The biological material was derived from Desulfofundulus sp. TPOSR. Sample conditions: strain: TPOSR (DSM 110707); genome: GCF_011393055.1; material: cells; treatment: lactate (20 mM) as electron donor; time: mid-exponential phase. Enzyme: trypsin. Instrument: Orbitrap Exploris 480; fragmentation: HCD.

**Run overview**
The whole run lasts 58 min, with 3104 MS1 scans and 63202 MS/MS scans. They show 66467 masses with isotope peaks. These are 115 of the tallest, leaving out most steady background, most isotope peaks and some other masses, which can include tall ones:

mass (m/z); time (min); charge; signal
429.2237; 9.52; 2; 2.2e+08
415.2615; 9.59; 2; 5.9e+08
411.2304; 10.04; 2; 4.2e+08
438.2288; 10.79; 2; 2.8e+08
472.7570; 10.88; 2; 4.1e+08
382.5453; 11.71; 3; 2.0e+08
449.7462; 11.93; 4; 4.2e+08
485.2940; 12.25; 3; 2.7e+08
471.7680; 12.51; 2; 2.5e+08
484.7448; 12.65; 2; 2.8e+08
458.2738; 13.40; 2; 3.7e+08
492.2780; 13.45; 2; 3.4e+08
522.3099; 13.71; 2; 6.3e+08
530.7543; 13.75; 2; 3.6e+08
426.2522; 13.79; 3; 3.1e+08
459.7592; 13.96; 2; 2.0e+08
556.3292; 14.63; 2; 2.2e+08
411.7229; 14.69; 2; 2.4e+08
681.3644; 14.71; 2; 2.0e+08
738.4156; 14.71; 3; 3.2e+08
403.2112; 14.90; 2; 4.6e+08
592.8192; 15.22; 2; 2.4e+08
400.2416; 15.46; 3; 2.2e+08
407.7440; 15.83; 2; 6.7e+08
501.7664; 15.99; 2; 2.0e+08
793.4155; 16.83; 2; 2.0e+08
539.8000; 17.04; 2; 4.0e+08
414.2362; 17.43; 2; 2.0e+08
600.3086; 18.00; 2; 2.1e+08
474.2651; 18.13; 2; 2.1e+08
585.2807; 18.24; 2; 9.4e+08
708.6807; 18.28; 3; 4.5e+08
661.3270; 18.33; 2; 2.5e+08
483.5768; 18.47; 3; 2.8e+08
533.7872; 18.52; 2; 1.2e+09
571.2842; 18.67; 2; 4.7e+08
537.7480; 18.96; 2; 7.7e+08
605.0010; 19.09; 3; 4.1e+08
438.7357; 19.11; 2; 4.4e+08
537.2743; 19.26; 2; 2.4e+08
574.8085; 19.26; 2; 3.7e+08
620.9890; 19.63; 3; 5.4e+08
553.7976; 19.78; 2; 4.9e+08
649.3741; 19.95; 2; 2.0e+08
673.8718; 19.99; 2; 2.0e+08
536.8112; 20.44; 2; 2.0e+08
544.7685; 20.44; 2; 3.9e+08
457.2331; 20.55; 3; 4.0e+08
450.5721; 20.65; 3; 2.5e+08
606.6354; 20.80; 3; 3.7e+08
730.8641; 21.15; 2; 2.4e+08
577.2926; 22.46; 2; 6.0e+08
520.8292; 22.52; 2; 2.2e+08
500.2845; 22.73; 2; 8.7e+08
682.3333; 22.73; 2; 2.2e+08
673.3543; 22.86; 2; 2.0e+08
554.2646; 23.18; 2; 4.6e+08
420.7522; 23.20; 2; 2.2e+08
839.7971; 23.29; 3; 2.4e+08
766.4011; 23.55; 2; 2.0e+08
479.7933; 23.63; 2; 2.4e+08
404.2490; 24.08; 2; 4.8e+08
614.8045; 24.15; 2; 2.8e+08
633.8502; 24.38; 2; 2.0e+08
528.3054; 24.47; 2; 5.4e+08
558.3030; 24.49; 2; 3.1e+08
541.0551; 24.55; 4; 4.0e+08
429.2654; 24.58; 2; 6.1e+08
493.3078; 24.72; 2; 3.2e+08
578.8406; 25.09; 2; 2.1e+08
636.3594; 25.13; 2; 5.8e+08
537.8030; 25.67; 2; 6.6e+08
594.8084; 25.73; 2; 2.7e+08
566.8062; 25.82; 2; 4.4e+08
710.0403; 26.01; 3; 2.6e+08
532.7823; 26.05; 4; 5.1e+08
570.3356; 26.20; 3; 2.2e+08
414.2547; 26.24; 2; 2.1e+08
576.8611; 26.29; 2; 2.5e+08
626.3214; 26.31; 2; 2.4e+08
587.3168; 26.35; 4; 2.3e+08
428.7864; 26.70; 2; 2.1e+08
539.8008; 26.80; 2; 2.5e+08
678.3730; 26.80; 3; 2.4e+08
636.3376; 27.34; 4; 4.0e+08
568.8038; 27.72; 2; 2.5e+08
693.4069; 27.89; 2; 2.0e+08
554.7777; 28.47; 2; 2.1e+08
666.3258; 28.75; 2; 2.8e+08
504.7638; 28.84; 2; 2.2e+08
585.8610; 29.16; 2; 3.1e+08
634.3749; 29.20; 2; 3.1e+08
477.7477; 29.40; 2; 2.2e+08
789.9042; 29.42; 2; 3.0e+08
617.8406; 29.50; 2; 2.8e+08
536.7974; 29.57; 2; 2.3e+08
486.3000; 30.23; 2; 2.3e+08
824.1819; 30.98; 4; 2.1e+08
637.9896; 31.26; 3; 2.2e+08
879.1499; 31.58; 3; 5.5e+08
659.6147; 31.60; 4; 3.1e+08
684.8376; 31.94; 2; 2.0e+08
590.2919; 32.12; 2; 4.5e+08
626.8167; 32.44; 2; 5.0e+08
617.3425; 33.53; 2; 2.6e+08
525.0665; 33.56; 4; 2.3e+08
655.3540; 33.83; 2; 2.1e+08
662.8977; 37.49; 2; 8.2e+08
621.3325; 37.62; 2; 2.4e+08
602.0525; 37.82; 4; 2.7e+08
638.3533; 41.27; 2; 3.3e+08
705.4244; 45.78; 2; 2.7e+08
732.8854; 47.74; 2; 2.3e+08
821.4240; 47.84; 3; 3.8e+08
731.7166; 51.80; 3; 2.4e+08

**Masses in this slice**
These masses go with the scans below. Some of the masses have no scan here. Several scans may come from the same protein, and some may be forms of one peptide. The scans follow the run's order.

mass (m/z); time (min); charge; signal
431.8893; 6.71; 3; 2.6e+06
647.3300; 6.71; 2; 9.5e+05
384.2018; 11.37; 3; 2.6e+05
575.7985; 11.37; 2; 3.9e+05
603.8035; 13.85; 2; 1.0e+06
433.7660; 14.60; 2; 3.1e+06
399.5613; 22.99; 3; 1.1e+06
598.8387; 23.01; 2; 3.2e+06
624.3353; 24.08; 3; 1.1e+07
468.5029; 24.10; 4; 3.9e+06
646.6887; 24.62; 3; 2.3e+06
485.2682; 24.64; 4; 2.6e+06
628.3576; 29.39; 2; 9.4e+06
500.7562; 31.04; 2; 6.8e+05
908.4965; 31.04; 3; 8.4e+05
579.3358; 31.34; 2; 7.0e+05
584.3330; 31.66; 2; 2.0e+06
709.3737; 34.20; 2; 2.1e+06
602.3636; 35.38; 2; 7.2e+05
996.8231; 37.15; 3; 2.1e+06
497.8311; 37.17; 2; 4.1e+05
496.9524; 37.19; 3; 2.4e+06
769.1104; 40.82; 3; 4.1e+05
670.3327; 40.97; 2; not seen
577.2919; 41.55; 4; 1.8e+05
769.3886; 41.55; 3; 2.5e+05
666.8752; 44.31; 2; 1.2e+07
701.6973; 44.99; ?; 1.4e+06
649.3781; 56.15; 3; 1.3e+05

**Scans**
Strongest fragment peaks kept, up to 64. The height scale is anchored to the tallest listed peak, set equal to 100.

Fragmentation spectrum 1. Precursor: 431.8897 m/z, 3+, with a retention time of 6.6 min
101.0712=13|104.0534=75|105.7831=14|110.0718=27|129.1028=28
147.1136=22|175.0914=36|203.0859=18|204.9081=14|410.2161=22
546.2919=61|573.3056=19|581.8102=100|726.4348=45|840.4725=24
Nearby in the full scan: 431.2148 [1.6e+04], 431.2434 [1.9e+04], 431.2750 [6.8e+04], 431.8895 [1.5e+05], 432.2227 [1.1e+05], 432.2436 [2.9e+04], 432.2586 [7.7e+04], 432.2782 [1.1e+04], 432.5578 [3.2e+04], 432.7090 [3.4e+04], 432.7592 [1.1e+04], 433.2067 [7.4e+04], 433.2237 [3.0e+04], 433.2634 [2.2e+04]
Candidate sequences:
#1 MAGGHNPRPTQK (0.90)
Source protein: 4Fe-4S dicluster domain-containing protein (SAMN02745219_00916, A0A1M6DHD7, Desulfofundulus thermosubterraneus)
Fragment assignments:
Imm-Q 101.0712
Imm-M 104.0534
Imm-H 110.0718
y1-H2O 129.1028
y1 147.1136
a2 175.0914
b2 203.0859
y10++ 546.2919
y11++ 581.8102
y6 726.4348
y7 840.4725

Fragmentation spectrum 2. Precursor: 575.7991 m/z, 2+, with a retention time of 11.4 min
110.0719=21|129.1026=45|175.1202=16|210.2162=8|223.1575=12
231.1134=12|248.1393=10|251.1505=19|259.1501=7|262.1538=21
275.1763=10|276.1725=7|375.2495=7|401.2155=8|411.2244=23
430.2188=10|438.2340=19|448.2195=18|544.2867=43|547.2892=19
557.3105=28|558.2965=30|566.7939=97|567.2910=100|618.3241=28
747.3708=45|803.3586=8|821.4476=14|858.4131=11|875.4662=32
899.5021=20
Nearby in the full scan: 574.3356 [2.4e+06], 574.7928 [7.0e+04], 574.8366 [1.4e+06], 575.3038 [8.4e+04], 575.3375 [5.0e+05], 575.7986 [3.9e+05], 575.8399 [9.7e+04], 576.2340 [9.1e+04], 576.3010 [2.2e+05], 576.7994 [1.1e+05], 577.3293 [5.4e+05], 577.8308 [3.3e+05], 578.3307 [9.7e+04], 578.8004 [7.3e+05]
Candidate sequences:
#1 QFKEAVGESR (0.99)
Source protein: Uncharacterized protein YPO0396 (SAMN02745219_02383, A0A1M6INZ1, Desulfofundulus thermosubterraneus)
Fragment assignments:
y1 175.1202
a2 248.1393
y2 262.1538
FK internal 276.1725
y8++ 438.2340
y4 448.2195
y5 547.2892
precursor-H2O++ 566.7939
precursor-NH3++ 567.2910
y6 618.3241
y7 747.3708
y8 875.4662

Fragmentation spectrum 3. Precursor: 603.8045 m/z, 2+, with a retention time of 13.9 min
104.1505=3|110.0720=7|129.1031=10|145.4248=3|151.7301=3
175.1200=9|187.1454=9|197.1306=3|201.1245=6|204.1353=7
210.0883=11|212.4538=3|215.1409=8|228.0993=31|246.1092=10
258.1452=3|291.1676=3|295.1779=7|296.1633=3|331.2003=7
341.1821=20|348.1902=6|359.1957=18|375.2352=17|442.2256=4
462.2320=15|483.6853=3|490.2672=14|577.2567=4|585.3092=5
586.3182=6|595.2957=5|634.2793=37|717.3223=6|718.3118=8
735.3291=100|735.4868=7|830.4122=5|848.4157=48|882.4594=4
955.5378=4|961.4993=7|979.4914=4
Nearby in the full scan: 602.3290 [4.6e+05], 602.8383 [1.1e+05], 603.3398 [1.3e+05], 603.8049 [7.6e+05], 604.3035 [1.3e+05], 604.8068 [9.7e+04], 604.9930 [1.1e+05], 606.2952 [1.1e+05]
Candidate sequences:
#1 GSTLITGDNGSGK (0.99)
Source protein: Uncharacterized protein YPO0396 (SAMN02745219_02383, A0A1M6INZ1, Desulfofundulus thermosubterraneus)
Fragment assignments:
y1-H2O 129.1031
TL-CO internal 187.1454
TL-H2O internal 197.1306
y2 204.1353
TL internal 215.1409
b3-H2O 228.0993
b3 246.1092
y3 291.1676
a4 331.2003
b4-H2O 341.1821
y4 348.1902
b4 359.1957
y5 462.2320
y6 577.2567
precursor-NH3++ 595.2957
y7 634.2793
y8-H2O 717.3223
y8-NH3 718.3118
y8 735.3291
y9-H2O 830.4122
y9 848.4157
y10 961.4993

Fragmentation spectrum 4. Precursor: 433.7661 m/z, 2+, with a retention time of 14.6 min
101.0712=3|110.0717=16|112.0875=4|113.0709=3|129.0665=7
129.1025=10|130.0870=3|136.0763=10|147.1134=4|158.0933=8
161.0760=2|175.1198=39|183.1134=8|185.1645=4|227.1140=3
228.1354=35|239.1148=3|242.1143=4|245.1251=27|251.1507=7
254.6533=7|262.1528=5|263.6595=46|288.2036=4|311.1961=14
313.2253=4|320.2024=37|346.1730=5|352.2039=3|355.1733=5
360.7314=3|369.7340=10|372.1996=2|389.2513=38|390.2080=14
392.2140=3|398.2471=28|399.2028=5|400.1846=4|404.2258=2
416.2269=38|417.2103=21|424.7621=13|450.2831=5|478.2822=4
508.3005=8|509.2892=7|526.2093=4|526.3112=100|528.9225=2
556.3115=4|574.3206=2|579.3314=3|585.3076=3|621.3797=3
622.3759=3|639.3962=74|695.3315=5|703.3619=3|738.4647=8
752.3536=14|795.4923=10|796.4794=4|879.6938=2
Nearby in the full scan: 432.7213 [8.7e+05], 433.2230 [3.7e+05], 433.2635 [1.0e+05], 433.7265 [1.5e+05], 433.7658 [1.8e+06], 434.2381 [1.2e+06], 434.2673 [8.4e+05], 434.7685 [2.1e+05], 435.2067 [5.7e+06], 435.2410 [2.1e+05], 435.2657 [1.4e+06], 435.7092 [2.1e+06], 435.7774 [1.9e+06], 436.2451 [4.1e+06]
Candidate sequences:
#1 AGVLHTLR (0.99)
Source protein: Queuine tRNA-ribosyltransferase (tgt, A0A1M6H7G1, Desulfofundulus thermosubterraneus)
Fragment assignments:
a2 101.0712
Imm-H 110.0717
Imm-R-NH3 112.0875
b2 129.0665
y1-NH3 158.0933
y1 175.1198
b3 228.1354
HT internal 239.1148
LH internal 251.1507
y4-H2O++ 254.6533
y4++ 263.6595
y2 288.2036
y5-H2O++ 311.1961
y5++ 320.2024
y6-H2O++ 360.7314
y6++ 369.7340
y3 389.2513
y7++ 398.2471
precursor-H2O++ 424.7621
a5 450.2831
b5 478.2822
y4-H2O 508.3005
y4-NH3 509.2892
y4 526.3112
b6 579.3314
y5-H2O 621.3797
y5-NH3 622.3759
y5 639.3962
y6 738.4647
y7 795.4923

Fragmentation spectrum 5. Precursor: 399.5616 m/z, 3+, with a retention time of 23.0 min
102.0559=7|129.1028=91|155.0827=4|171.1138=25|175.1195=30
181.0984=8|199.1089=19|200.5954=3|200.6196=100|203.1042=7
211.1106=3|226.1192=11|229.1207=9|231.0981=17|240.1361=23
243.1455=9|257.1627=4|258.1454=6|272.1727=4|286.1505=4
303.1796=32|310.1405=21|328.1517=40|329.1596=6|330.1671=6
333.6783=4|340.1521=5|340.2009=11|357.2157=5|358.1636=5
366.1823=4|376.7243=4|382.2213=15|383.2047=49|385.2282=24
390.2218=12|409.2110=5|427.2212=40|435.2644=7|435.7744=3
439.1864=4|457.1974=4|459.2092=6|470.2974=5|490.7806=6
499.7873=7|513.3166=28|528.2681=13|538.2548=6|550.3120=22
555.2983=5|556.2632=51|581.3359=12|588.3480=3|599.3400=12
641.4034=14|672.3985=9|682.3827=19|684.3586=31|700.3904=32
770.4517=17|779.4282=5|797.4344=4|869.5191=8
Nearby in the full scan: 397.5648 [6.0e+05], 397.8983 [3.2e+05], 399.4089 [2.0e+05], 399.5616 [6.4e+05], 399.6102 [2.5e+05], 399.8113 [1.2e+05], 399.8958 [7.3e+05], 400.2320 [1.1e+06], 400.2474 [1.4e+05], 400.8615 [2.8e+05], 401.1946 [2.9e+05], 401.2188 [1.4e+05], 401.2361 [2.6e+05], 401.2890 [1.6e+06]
Candidate sequences:
#1 PTEVEKIPGAR (0.99)
Source protein: 4-hydroxy-tetrahydrodipicolinate reductase (dapB, A0A1M6B6A5, Desulfofundulus thermosubterraneus)
Fragment assignments:
Imm-E 102.0559
PG internal 155.0827
a2 171.1138
y1 175.1195
b2-H2O 181.0984
b2 199.1089
y4++ 200.6196
TE-CO internal 203.1042
EV-H2O internal 211.1106
PGA internal 226.1192
EV internal 229.1207
TE internal 231.0981
EK-H2O internal 240.1361
y5++ 257.1627
EK internal 258.1454
y3-NH3 286.1505
y3 303.1796
b3-H2O 310.1405
b3 328.1517
TEV internal 330.1671
b6-H2O++ 333.6783
EVE-H2O internal 340.1521
VEK internal 357.2157
EVE internal 358.1636
y7-H2O++ 376.7243
y4-H2O 382.2213
y4-NH3 383.2047
b7-H2O++ 390.2218
b4-H2O 409.2110
b4 427.2212
y8++ 435.2644
TEVE internal 459.2092
VEKI internal 470.2974
y9-H2O++ 490.7806
y9++ 499.7873
y5 513.3166
a5 528.2681
b5-H2O 538.2548
y10++ 550.3120
b5 556.2632
b6 684.3586
y7 770.4517
b7-H2O 779.4282
y8 869.5191

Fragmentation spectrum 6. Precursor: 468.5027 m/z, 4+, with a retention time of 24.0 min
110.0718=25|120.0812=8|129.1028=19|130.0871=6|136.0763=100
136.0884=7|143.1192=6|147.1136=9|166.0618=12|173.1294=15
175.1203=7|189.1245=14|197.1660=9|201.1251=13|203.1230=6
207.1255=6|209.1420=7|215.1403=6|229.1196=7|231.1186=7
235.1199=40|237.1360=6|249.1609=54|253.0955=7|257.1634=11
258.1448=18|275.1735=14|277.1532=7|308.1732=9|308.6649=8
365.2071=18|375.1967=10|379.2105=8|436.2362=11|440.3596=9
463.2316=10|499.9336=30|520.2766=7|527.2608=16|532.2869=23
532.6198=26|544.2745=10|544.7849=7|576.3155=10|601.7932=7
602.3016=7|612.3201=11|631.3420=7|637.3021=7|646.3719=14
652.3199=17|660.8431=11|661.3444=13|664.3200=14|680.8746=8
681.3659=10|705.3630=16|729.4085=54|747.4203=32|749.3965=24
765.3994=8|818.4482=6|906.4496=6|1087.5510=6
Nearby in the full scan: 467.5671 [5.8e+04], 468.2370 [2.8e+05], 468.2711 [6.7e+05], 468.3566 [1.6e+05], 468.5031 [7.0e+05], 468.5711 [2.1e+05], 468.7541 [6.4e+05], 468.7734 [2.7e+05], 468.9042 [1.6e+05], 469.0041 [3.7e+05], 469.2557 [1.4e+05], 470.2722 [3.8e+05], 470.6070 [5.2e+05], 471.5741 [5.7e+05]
Candidate sequences:
#1 YLPHVEIIELHHDQK (0.99)
Source protein: 4-hydroxy-tetrahydrodipicolinate reductase (dapB, A0A1M6B6A5, Desulfofundulus thermosubterraneus)
Fragment assignments:
Imm-H 110.0718
y1-H2O 129.1028
y1-NH3 130.0871
Imm-Y 136.0763
y1 147.1136
a2 249.1609
y2-H2O 257.1634
y2-NH3 258.1448
y2 275.1735
b2 277.1532
PHVE internal 463.2316
y12+++ 499.9336
y4 527.2608
y13+++ 532.2869
y13+++ M+1 532.6198
PHVEI internal 576.3155
y5 664.3200
y11++ 680.8746
y12++ 749.3965
y7 906.4496

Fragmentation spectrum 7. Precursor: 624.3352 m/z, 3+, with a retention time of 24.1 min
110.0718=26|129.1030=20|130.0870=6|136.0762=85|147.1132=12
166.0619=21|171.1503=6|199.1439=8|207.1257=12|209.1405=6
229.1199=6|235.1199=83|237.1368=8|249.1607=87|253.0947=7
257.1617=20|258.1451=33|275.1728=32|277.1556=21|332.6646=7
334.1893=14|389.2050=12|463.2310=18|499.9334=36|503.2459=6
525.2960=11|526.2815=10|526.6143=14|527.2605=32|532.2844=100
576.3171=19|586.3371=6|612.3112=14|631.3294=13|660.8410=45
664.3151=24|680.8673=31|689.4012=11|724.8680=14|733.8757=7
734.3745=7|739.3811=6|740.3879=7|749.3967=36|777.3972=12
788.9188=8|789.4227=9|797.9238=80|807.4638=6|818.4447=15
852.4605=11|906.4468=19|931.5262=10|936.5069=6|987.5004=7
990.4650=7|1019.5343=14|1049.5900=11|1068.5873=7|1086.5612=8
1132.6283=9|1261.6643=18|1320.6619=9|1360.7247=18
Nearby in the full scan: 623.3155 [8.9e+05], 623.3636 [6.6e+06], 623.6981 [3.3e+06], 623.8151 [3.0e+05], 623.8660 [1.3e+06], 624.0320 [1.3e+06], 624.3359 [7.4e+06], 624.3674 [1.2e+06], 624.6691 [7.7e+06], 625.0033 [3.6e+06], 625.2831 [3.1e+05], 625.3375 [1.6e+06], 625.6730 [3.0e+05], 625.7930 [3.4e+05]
Same neutral mass as scan 6, in a different charge state and at about the same time. Shared peaks include that scan's y2, y4, y5, y7, y11++, y12++, y12+++ and y13+++.
Candidate sequences:
#1 YLPHVEIIELHHDQK (0.99)
Source protein: 4-hydroxy-tetrahydrodipicolinate reductase (dapB, A0A1M6B6A5, Desulfofundulus thermosubterraneus)
Fragment assignments:
Imm-H 110.0718
y1-H2O 129.1030
y1-NH3 130.0870
Imm-Y 136.0762
y1 147.1132
PH-CO internal 207.1257
HV-CO internal 209.1405
VE internal 229.1199
PH internal 235.1199
HV internal 237.1368
a2 249.1607
HD internal 253.0947
y2-H2O 257.1617
y2-NH3 258.1451
y2 275.1728
b2 277.1556
y5++ 332.6646
PHV internal 334.1893
y6++ 389.2050
PHVE internal 463.2310
y12+++ 499.9334
y4 527.2605
y13+++ 532.2844
PHVEI internal 576.3171
y10++ 631.3294
y5 664.3151
y11++ 680.8673
PHVEII internal 689.4012
b6 739.3811
y12-H2O++ 740.3879
y12++ 749.3967
y6 777.3972
y13-H2O++ 788.9188
y13-H2O++ M+1 789.4227
y13++ 797.9238
b7 852.4605
y7 906.4468
y8 1019.5343
y9 1132.6283
y10 1261.6643
y11 1360.7247

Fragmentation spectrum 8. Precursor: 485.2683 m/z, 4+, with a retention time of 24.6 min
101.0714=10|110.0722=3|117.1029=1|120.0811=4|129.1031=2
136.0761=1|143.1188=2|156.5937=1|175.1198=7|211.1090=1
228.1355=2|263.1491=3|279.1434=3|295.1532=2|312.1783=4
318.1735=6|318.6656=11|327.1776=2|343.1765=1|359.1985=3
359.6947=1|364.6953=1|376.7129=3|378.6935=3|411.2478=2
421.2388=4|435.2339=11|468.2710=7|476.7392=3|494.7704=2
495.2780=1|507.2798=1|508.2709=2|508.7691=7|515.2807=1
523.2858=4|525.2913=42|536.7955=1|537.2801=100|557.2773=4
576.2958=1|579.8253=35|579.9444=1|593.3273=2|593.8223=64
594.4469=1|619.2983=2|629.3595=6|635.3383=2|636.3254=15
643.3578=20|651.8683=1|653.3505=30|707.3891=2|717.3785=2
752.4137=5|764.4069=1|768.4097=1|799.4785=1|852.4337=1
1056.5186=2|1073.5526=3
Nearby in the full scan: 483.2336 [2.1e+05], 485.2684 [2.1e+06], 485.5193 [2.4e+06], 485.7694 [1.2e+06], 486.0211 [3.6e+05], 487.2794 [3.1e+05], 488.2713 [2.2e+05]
Candidate sequences:
#1 RREDQALFGIVQGGVHR (0.99)
Source protein: Queuine tRNA-ribosyltransferase (tgt, A0A1M6H7G1, Desulfofundulus thermosubterraneus)
Fragment assignments:
Imm-Q 101.0714
Imm-H 110.0722
Imm-F 120.0811
y2++ 156.5937
y1 175.1198
VQ internal 228.1355
y5++ 263.1491
b4++ 279.1434
y2-NH3 295.1532
y2 312.1783
y6-NH3++ 318.6656
y6++ 327.1776
b5++ 343.1765
y7++ 376.7129
b6++ 378.6935
y3 411.2478
b7++ 435.2339
y4 468.2710
y5-NH3 508.2709
b8++ 508.7691
y5 525.2913
b9++ 537.2801
b4 557.2773
b10++ 593.8223
y6-NH3 636.3254
b11++ 643.3578
y6 653.3505
b12++ 707.3891
y7 752.4137
b14++ 764.4069
b7-NH3 852.4337
b9-NH3 1056.5186
b9 1073.5526

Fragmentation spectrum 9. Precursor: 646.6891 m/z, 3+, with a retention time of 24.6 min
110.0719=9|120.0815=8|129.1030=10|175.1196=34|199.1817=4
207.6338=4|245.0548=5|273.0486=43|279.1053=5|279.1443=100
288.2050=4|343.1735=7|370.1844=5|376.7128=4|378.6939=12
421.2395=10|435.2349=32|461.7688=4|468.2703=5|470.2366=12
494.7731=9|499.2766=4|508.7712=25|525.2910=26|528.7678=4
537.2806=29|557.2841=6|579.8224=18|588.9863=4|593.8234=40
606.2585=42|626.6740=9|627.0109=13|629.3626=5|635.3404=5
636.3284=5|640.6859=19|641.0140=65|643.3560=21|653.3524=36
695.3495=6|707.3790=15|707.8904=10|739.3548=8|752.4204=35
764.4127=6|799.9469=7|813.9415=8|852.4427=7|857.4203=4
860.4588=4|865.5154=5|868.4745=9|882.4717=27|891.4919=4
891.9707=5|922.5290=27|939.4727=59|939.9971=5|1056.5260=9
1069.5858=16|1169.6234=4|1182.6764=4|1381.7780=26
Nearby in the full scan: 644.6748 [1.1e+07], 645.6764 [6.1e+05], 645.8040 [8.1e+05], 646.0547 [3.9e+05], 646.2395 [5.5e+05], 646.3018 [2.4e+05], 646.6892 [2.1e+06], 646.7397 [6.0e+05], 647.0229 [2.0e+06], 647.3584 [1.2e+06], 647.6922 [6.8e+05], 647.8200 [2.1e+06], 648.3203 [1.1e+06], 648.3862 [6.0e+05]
The same neutral mass as scan 8, in a different charge state and at about the same time. Shared peaks include scan 8's b12++, b14++, y1, y4, y5, y6, y7 and y7++.
Candidate sequences:
#1 RREDQALFGIVQGGVHR (0.99)
Source protein: Queuine tRNA-ribosyltransferase (tgt, A0A1M6H7G1, Desulfofundulus thermosubterraneus)
Fragment assignments:
Imm-H 110.0719
Imm-F 120.0815
y1 175.1196
b4++ 279.1443
b5++ 343.1735
b6-NH3++ 370.1844
y7++ 376.7128
b6++ 378.6939
b7++ 435.2349
y9++ 461.7688
y4 468.2703
b8++ 508.7712
y5 525.2910
b9-NH3++ 528.7678
b9++ 537.2806
b4 557.2841
b10++ 593.8234
y6-NH3 636.3284
precursor-H2O+++ 640.6859
precursor-NH3+++ 641.0140
b11++ 643.3560
y6 653.3524
b12++ 707.3790
b6-NH3 739.3548
y7 752.4204
b14++ 764.4127
b15++ 813.9415
b7-NH3 852.4427
y8 865.5154
b16++ 882.4717
y9 922.5290
b9-NH3 1056.5260
y10 1069.5858
b10-NH3 1169.6234
y11 1182.6764
y13 1381.7780

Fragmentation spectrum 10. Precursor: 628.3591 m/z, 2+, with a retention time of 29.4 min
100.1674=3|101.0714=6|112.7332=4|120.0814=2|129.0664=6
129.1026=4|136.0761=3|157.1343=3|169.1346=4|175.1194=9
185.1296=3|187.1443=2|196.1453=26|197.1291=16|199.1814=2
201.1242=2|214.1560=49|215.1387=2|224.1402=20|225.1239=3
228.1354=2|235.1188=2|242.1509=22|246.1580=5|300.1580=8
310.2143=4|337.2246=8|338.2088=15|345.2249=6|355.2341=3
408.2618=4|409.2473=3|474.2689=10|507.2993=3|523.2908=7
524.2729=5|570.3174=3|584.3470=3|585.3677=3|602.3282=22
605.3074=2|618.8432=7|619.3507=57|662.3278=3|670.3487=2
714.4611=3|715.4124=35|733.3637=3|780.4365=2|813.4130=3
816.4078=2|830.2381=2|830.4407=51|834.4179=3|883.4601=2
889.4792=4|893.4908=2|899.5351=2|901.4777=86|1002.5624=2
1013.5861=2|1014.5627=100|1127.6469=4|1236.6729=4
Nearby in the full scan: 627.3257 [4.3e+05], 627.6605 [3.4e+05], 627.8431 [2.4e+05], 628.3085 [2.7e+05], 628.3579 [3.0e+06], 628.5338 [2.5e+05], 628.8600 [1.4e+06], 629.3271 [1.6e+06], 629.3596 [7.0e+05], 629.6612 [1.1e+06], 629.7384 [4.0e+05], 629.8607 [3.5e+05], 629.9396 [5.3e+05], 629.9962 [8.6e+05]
Candidate sequences:
#1 QIIADLQEVAR (0.99)
Source protein: 4Fe-4S dicluster domain-containing protein (SAMN02745219_00916, A0A1M6DHD7, Desulfofundulus thermosubterraneus)
Fragment assignments:
a1 101.0714
IA-CO internal 157.1343
y1 175.1194
IA internal 185.1296
a2 214.1560
b2-H2O 224.1402
b2-NH3 225.1239
b2 242.1509
y2 246.1580
IAD internal 300.1580
b3-H2O 337.2246
b3-NH3 338.2088
y3 345.2249
b3 355.2341
b4-H2O 408.2618
b4-NH3 409.2473
y4 474.2689
b5-H2O 523.2908
b5-NH3 524.2729
y5 602.3282
precursor-H2O++ 619.3507
y6 715.4124
y7-NH3 813.4130
y7 830.4407
y8-H2O 883.4601
y8 901.4777
y9 1014.5627
y10 1127.6469
Likely interfering peptide: RGDYLGATVQVIPHITNEIKER, charge 4, m/z 628.10; its peaks: b5 605.3074, b6 662.3278, b7 733.3637, b8 834.4179, y7 889.4792, y8 1002.5624, y10 1236.6729

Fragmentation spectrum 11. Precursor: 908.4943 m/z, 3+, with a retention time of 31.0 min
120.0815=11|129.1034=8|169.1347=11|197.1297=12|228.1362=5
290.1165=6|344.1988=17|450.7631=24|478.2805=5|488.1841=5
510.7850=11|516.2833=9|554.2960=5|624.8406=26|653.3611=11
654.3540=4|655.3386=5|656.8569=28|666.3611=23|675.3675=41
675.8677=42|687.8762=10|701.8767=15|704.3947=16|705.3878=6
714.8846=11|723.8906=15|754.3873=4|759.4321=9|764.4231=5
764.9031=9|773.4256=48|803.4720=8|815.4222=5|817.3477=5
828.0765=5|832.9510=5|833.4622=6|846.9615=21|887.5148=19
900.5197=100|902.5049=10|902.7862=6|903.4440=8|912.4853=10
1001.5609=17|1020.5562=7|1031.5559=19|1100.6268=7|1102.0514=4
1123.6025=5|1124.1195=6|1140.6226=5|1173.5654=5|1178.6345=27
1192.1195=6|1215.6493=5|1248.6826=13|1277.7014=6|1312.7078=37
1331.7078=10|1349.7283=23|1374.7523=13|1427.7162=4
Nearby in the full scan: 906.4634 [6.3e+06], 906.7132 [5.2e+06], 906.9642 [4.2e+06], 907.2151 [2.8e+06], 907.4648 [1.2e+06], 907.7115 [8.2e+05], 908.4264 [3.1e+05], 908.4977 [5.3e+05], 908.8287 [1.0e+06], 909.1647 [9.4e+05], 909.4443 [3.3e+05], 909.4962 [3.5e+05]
Relative to scan 4, the neutral mass is about 1856.94 Da heavier. The peaks in common include scan 4's b3 and b5. Moved by the same mass, divided by the ion's charge: scan 4's y4++ to 1192.1195 (y22++ here).
Candidate sequences:
#1 AGVLHTLRGDVETPVFMPVGTQATVK (0.90)
Source protein: Queuine tRNA-ribosyltransferase (tgt, A0A1M6H7G1, Desulfofundulus thermosubterraneus)
Fragment assignments:
Imm-F 120.0815
y1-H2O 129.1034
PV-CO internal 169.1347
PV internal 197.1297
b3 228.1362
PVF internal 344.1988
y9++ 450.7631
b5 478.2805
b10++ 510.7850
y10++ 516.2833
PVGTQA internal 554.2960
b12++ 624.8406
b13-H2O++ 666.3611
b13++ 675.3675
b13++ M+1 675.8677
y13++ 687.8762
y7 704.3947
b14-H2O++ 714.8846
b14++ 723.8906
b15-H2O++ 764.4231
b15-NH3++ 764.9031
b15++ 773.4256
y8 803.4720
b16++ 846.9615
b9-H2O 887.5148
y9 900.5197
precursor-H2O+++ 902.5049
b17++ 912.4853
b10 1020.5562
y10 1031.5559
y21++ 1123.6025
y11 1178.6345
y22++ 1192.1195
b12 1248.6826
y12 1277.7014
b13-H2O 1331.7078
b13 1349.7283
y13 1374.7523

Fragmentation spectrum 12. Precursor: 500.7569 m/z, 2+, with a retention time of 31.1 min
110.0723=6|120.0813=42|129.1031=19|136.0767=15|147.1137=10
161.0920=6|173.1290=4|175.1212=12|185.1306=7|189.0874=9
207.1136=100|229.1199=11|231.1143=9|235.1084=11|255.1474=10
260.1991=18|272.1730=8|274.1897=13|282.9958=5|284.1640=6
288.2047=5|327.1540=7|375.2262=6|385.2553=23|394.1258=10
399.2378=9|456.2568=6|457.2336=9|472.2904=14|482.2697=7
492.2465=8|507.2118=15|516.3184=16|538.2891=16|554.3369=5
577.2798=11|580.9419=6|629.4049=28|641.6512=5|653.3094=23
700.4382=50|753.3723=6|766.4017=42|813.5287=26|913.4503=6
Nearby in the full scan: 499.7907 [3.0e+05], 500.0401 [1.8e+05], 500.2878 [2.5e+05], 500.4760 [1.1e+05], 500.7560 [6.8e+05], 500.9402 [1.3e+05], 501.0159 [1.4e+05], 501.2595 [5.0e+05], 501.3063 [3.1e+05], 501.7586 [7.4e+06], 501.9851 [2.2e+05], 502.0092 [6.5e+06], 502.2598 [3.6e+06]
Candidate sequences:
#1 SFLDYDIK (0.99)
Source protein: Uncharacterized protein YPO0396 (SAMN02745219_02383, A0A1M6INZ1, Desulfofundulus thermosubterraneus)
Fragment assignments:
Imm-F 120.0813
y1-H2O 129.1031
Imm-Y 136.0767
y1 147.1137
a2 207.1136
LD internal 229.1199
b2 235.1084
y2 260.1991
y3 375.2262
DYD internal 394.1258
y7++ 457.2336
precursor-NH3++ 492.2465
LDYD internal 507.2118
y4 538.2891
y5 653.3094
y6 766.4017

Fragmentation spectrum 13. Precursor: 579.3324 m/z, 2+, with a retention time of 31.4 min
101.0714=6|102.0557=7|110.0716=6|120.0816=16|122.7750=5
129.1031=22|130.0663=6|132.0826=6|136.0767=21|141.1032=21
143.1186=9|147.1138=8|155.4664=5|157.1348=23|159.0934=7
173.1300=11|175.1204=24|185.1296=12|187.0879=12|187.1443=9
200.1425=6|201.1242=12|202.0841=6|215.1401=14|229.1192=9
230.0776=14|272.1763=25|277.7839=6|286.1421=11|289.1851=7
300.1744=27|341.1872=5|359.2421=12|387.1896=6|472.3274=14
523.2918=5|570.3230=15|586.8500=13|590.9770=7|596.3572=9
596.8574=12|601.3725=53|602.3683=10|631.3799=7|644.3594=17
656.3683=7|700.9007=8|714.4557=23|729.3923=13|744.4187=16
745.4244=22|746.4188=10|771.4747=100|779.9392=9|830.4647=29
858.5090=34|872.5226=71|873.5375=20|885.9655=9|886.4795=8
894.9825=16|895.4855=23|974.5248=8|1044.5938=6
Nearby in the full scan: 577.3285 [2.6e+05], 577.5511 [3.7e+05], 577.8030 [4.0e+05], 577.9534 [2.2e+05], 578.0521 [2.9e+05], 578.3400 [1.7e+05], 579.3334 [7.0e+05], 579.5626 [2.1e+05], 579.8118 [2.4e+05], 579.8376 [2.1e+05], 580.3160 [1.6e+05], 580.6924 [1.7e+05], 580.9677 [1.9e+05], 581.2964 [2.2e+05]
Candidate sequences: no reliable match

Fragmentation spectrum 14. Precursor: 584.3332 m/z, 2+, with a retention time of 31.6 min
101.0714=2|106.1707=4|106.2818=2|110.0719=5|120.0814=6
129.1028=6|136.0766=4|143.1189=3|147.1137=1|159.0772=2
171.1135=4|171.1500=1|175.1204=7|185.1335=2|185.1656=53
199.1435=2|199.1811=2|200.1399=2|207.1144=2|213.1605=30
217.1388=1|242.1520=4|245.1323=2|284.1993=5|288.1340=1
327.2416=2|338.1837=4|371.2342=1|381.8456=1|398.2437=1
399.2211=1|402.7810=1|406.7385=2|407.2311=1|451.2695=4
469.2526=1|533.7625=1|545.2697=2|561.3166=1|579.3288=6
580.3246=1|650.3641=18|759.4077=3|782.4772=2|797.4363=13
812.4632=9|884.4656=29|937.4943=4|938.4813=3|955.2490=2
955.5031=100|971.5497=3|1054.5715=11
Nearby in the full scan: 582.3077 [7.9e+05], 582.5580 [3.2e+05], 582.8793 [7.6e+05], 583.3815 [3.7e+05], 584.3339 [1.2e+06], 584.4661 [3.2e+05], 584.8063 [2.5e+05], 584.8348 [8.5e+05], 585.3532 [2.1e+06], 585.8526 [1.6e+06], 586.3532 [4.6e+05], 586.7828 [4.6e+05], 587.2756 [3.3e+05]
Candidate sequences:
#1 IVASFAQLYR (0.99)
Source protein: Uncharacterized protein YPO0396 (SAMN02745219_02383, A0A1M6INZ1, Desulfofundulus thermosubterraneus)
Fragment assignments:
Imm-Q 101.0714
Imm-F 120.0814
Imm-Y 136.0766
VA-CO internal 143.1189
AS internal 159.0772
VA internal 171.1135
y1 175.1204
a2 185.1656
b2 213.1605
QL internal 242.1520
b3 284.1993
y2 338.1837
b4 371.2342
y6++ 399.2211
y3 451.2695
y8-H2O++ 469.2526
y4-H2O 561.3166
y4 579.3288
y5 650.3641
y6 797.4363
b8-H2O 812.4632
y7 884.4656
y8-H2O 937.4943
y8-NH3 938.4813
y8 955.5031
y9 1054.5715

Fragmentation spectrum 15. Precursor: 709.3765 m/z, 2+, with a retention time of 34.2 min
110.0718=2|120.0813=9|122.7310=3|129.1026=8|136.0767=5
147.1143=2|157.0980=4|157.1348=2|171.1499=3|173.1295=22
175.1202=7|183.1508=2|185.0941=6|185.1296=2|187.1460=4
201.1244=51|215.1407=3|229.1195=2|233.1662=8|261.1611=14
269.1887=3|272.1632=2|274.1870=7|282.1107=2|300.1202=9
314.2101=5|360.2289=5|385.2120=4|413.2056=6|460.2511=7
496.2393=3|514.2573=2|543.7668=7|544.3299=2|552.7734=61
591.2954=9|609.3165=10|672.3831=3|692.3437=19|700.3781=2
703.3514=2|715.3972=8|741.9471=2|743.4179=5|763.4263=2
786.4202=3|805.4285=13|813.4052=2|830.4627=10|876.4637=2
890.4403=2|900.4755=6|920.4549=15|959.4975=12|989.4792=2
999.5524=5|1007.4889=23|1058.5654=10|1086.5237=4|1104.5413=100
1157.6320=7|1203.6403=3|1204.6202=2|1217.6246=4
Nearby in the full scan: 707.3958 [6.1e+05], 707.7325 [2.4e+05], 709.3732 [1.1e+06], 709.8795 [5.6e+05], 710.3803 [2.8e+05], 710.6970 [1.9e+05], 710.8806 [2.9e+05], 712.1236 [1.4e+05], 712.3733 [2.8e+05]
Candidate sequences:
#1 SLLPSDLTMGEVR (0.99)
Source protein: 6-carboxy-5,6,7,8-tetrahydropterin synthase (SAMN02745219_00909, A0A1M6DGK5, Desulfofundulus thermosubterraneus)
Fragment assignments:
PS-CO internal 157.0980
a2 173.1295
y1 175.1202
PS internal 185.0941
b2 201.1244
DL internal 229.1195
y2 274.1870
PSD-H2O internal 282.1107
PSD internal 300.1202
b3 314.2101
LPSD internal 413.2056
y4 460.2511
PSDLT internal 514.2573
y10-H2O++ 543.7668
y10++ 552.7734
y5 591.2954
y11++ 609.3165
y6 692.3437
y7 805.4285
y8 920.4549
y9-H2O 989.4792
y9 1007.4889
y10-H2O 1086.5237
y10 1104.5413
y11 1217.6246
Likely interfering peptide: TLGFVNAPALMQR, charge 2, m/z 709.39; its peaks: b2 215.1407, b3 272.1632, y6 715.3972, y8 900.4755, y9 999.5524, y11 1203.6403

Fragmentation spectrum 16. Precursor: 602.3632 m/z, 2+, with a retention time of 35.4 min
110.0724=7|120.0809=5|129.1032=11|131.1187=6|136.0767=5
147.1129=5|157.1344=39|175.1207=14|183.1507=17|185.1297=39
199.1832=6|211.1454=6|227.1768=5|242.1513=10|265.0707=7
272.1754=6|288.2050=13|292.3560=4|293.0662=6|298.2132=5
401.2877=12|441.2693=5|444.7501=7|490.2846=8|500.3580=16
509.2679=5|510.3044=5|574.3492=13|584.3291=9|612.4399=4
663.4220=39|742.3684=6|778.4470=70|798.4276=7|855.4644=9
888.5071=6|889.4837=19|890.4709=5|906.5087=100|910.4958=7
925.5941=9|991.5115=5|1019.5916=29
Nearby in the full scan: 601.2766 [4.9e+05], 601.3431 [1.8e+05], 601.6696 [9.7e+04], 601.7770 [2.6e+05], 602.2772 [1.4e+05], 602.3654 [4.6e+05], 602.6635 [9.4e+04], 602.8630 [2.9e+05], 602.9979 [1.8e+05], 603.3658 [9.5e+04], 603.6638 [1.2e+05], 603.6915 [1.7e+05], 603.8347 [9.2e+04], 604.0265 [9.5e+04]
Candidate sequences:
#1 ALIQDYVILR (0.99)
Source protein: Uncharacterized protein YPO0396 (SAMN02745219_02383, A0A1M6INZ1, Desulfofundulus thermosubterraneus)
Fragment assignments:
Imm-Y 136.0767
a2 157.1344
y1 175.1207
b2 185.1297
LI-CO internal 199.1832
LI internal 227.1768
IQ internal 242.1513
y2 288.2050
b3 298.2132
y3 401.2877
y7-H2O++ 444.7501
y4 500.3580
y8++ 510.3044
y5 663.4220
y6 778.4470
y7-H2O 888.5071
y7-NH3 889.4837
y7 906.5087
y8 1019.5916

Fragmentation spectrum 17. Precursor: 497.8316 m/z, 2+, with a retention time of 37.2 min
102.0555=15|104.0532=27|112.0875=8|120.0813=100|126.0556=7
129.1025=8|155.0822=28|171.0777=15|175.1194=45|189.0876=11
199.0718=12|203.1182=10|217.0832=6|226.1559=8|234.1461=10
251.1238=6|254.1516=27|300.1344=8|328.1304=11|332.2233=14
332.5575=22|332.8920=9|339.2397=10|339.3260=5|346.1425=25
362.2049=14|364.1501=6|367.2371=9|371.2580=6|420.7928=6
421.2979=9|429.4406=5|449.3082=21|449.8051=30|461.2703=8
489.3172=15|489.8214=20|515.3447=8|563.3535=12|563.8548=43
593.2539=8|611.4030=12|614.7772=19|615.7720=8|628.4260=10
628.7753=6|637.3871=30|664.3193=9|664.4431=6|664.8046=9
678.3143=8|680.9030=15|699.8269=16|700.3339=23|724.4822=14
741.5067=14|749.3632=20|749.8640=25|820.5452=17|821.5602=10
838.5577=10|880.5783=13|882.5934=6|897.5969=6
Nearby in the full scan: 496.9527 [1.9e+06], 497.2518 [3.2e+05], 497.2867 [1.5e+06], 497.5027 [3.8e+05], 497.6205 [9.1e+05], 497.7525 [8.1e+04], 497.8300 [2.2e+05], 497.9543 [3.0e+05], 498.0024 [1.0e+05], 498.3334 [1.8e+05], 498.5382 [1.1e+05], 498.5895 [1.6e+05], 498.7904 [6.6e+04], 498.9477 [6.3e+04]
Candidate sequences:
#1 PGVLLAIRR (0.99)
Source protein: 4-hydroxy-tetrahydrodipicolinate reductase (dapB, A0A1M6B6A5, Desulfofundulus thermosubterraneus)
Fragment assignments:
Imm-R-NH3 112.0875
b2 155.0822
y1 175.1194
a3 226.1559
b3 254.1516
a4 339.2397
b4 367.2371
y6++ 371.2580
y7++ 420.7928
y8++ 449.3082
precursor-NH3++ 489.3172
y4 515.3447
y5-NH3 611.4030
y5 628.4260
b7 664.4431
y6-NH3 724.4822
y6 741.5067
b8 820.5452
y8-NH3 880.5783
y8 897.5969

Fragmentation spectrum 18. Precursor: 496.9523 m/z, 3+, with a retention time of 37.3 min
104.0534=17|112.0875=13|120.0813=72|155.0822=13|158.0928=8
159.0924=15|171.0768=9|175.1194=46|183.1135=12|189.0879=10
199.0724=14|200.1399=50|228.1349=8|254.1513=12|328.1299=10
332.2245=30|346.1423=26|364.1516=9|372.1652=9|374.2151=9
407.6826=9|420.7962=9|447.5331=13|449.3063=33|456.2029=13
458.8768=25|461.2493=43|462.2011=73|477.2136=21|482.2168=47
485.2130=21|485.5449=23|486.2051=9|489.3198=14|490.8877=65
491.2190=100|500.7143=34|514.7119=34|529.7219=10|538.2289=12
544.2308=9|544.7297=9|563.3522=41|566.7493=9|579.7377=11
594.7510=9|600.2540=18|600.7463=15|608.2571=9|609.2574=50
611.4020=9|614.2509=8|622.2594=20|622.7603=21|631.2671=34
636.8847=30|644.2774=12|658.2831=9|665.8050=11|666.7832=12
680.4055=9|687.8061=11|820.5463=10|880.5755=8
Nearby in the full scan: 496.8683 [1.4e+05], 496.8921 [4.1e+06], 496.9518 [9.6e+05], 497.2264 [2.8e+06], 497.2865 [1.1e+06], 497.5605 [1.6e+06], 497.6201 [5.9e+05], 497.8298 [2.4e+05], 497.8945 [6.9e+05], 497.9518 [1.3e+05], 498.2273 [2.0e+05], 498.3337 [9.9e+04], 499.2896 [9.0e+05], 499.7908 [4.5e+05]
Against scan 17, the neutral mass is about 494.19 Da heavier. The two peak together, so the shorter may have broken off the longer in the ion source. Shared peaks include that scan's y1, y7++ and y8++.
Candidate sequences:
#1 ESFMPGVLLAIRR (0.99)
Source protein: 4-hydroxy-tetrahydrodipicolinate reductase (dapB, A0A1M6B6A5, Desulfofundulus thermosubterraneus)
Fragment assignments:
Imm-M 104.0534
Imm-R-NH3 112.0875
Imm-F 120.0813
y1-NH3 158.0928
y1 175.1194
a2 189.0879
b2-H2O 199.0724
PGV internal 254.1513
b3-H2O 346.1423
b3 364.1516
y7++ 420.7962
y8++ 449.3063
y9-NH3++ 489.3198
y10++ 563.3522
y5-NH3 611.4020
y11++ 636.8847
y12++ 680.4055
y8-NH3 880.5755

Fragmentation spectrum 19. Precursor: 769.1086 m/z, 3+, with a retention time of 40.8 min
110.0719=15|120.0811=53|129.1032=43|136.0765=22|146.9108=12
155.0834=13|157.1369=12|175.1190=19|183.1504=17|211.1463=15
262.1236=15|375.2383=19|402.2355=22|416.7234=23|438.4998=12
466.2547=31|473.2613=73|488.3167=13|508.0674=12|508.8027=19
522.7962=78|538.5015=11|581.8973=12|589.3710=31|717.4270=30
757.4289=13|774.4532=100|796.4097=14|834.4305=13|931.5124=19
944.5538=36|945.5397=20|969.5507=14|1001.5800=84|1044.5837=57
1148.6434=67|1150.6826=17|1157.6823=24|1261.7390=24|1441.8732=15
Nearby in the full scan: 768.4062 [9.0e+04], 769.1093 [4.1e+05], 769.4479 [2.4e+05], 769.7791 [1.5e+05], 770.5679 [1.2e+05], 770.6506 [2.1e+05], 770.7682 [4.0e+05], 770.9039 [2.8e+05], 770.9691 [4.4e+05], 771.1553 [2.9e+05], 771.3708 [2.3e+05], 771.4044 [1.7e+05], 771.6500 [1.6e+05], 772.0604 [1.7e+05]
Candidate sequences:
#1 LPGLVAHQEVIFGGLGQTLSIR (0.99)
Source protein: 4-hydroxy-tetrahydrodipicolinate reductase (dapB, A0A1M6B6A5, Desulfofundulus thermosubterraneus)
Fragment assignments:
Imm-H 110.0719
Imm-F 120.0811
PG internal 155.0834
y1 175.1190
a2 183.1504
b2 211.1463
y3 375.2383
b9++ 473.2613
y4 488.3167
b10++ 522.7962
y5 589.3710
y6 717.4270
y7-NH3 757.4289
y7 774.4532
y9 944.5538
y10 1001.5800
b10 1044.5837
y11 1148.6434
b11 1157.6823
y12 1261.7390

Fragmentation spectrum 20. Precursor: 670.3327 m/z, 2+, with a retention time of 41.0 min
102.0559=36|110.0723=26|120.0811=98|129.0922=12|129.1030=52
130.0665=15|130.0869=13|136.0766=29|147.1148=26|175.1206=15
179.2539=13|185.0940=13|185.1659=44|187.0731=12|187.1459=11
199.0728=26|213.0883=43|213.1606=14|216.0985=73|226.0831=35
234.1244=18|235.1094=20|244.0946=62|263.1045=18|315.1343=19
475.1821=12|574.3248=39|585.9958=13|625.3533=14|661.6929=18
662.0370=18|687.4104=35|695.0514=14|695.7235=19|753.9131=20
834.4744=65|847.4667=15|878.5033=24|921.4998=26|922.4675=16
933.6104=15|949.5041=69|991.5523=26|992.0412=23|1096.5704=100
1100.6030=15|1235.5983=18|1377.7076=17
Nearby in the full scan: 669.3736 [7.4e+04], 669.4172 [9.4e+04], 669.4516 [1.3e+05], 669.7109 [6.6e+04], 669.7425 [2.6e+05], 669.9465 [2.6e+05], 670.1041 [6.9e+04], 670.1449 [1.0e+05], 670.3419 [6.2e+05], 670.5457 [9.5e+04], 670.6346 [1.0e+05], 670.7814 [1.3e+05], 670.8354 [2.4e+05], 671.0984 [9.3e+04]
Candidate sequences:
#1 NEFDFLNEALK (0.99)
Source protein: Uncharacterized protein YPO0396 (SAMN02745219_02383, A0A1M6INZ1, Desulfofundulus thermosubterraneus)
Fragment assignments:
Imm-E 102.0559
Imm-F 120.0811
y1-H2O 129.1030
y1-NH3 130.0869
y1 147.1148
a2 216.0985
b2-H2O 226.0831
FD-CO internal 235.1094
b2 244.0946
FD internal 263.1045
NEA internal 315.1343
y5 574.3248
y6 687.4104
y7 834.4744
y8 949.5041
y9 1096.5704

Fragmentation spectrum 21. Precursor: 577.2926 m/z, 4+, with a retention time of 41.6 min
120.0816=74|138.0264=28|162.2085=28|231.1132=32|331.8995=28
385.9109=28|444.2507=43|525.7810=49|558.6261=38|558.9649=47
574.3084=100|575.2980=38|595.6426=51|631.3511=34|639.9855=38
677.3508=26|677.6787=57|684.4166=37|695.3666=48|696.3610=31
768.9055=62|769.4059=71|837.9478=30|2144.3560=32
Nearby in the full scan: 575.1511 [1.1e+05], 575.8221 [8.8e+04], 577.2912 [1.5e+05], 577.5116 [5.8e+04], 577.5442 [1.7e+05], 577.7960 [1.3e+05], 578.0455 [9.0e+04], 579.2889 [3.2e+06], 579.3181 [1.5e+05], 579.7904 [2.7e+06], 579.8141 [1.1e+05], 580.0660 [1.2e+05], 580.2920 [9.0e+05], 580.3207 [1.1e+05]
Candidate sequences:
#1 EFLDQHFELPYWGELARR (0.90)
Source protein: 4Fe-4S dicluster domain-containing protein (SAMN02745219_00916, A0A1M6DHD7, Desulfofundulus thermosubterraneus)
Fragment assignments:
Imm-F 120.0816
y7++ 444.2507
y8++ 525.7810
y13+++ 558.6261
y13+++ M+1 558.9649
y9++ 574.3084
y16+++ 677.3508
y11++ 695.3666
y12++ 768.9055
y12++ M+1 769.4059

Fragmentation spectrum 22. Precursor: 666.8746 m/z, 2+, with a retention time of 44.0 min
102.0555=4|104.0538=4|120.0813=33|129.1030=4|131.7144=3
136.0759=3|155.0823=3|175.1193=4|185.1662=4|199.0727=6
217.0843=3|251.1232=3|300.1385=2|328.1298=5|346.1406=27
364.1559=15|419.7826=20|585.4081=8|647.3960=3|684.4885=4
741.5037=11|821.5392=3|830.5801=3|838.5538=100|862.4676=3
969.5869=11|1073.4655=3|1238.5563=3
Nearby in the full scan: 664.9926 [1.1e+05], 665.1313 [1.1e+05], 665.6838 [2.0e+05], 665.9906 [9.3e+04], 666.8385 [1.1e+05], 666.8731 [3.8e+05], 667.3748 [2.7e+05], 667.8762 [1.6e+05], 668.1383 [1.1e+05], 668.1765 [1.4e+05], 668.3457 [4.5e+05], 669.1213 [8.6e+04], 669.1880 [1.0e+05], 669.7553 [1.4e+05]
Candidate sequences:
#1 ESFMPGVLLAIR (0.99)
Source protein: 4-hydroxy-tetrahydrodipicolinate reductase (dapB, A0A1M6B6A5, Desulfofundulus thermosubterraneus)
Fragment assignments:
a1 102.0555
Imm-M 104.0538
Imm-F 120.0813
PG internal 155.0823
y1 175.1193
b2-H2O 199.0727
b2 217.0843
b3-H2O 346.1406
b3 364.1559
y8++ 419.7826
y5 585.4081
y6 684.4885
y7 741.5037
y8-NH3 821.5392
y8 838.5538
y9 969.5869

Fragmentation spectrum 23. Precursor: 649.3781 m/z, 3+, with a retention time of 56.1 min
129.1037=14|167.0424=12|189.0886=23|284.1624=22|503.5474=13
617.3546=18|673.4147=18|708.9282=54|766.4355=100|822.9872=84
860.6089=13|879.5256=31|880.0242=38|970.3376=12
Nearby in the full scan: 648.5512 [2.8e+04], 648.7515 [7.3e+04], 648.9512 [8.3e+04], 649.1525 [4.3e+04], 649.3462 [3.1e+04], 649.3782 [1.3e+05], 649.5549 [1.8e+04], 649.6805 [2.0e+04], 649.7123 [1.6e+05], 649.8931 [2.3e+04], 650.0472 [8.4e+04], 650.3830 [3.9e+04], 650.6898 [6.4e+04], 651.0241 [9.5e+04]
Candidate sequences:
#1 STILDAIQYVLVADLRR (0.90)
Source protein: Uncharacterized protein YPO0396 (SAMN02745219_02383, A0A1M6INZ1, Desulfofundulus thermosubterraneus)
Fragment assignments:
b2 189.0886
b3-H2O 284.1624
y11++ 673.4147
y12++ 708.9282
y13++ 766.4355
y14++ 822.9872
y15++ 879.5256
y15++ M+1 880.0242

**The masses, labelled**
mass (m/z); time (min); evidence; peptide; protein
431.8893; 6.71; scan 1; MAGGHNPRPTQK; 4Fe-4S dicluster domain-containing protein (A0A1M6DHD7)
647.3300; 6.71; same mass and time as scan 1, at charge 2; MAGGHNPRPTQK; 4Fe-4S dicluster domain-containing protein (A0A1M6DHD7)
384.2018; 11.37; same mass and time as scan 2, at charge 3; QFKEAVGESR; Uncharacterized protein YPO0396 (A0A1M6INZ1)
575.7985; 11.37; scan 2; QFKEAVGESR; Uncharacterized protein YPO0396 (A0A1M6INZ1)
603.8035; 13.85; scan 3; GSTLITGDNGSGK; Uncharacterized protein YPO0396 (A0A1M6INZ1)
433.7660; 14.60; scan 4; AGVLHTLR; tgt
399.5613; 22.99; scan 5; PTEVEKIPGAR; dapB
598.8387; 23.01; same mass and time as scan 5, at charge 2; PTEVEKIPGAR; dapB
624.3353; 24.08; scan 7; YLPHVEIIELHHDQK; dapB
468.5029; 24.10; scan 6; YLPHVEIIELHHDQK; dapB
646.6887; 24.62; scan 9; RREDQALFGIVQGGVHR; tgt
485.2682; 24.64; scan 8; RREDQALFGIVQGGVHR; tgt
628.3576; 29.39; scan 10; QIIADLQEVAR; 4Fe-4S dicluster domain-containing protein (A0A1M6DHD7)
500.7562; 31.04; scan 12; SFLDYDIK; Uncharacterized protein YPO0396 (A0A1M6INZ1)
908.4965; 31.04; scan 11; AGVLHTLRGDVETPVFMPVGTQATVK; tgt
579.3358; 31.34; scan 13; unlabelled; -
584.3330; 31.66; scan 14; IVASFAQLYR; Uncharacterized protein YPO0396 (A0A1M6INZ1)
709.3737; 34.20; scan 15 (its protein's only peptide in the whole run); SLLPSDLTMGEVR; 6-carboxy-5,6,7,8-tetrahydropterin synthase (A0A1M6DGK5) (rests on one peptide)
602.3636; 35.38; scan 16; ALIQDYVILR; Uncharacterized protein YPO0396 (A0A1M6INZ1)
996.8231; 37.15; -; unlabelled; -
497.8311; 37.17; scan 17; PGVLLAIRR; dapB
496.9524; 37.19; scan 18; ESFMPGVLLAIRR; dapB
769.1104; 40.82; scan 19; LPGLVAHQEVIFGGLGQTLSIR; dapB
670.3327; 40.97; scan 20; NEFDFLNEALK; Uncharacterized protein YPO0396 (A0A1M6INZ1)
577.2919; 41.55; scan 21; EFLDQHFELPYWGELARR; 4Fe-4S dicluster domain-containing protein (A0A1M6DHD7)
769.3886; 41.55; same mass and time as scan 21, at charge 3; EFLDQHFELPYWGELARR; 4Fe-4S dicluster domain-containing protein (A0A1M6DHD7)
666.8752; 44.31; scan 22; ESFMPGVLLAIR; dapB
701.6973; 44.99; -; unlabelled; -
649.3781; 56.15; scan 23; STILDAIQYVLVADLRR; Uncharacterized protein YPO0396 (A0A1M6INZ1)

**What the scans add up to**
- Scans 1, 10 and 21: 3 peptides of 4Fe-4S dicluster domain-containing protein (SAMN02745219_00916, A0A1M6DHD7, Desulfofundulus thermosubterraneus). These scans cover residues 219-236, 282-293 and 334-344 of its 346 residues.
- Scans 2, 3, 12, 14, 16, 20 and 23: 7 peptides of Uncharacterized protein YPO0396 (SAMN02745219_02383, A0A1M6INZ1, Desulfofundulus thermosubterraneus). These scans cover residues 24-53, 262-271, 900-910, 988-995, 1026-1035 and 1110-1119 of its 1128 residues.
- Scans 4, 8, 9 and 11: 3 peptides of Queuine tRNA-ribosyltransferase (tgt, A0A1M6H7G1, Desulfofundulus thermosubterraneus). These scans cover residues 18-43 and 178-194 of its 370 residues.
- Scans 5, 6, 7, 17, 18, 19 and 22: 6 peptides of 4-hydroxy-tetrahydrodipicolinate reductase (dapB, A0A1M6B6A5, Desulfofundulus thermosubterraneus). These scans cover residues 131-145, 172-182, 197-218 and 225-237 of its 254 residues.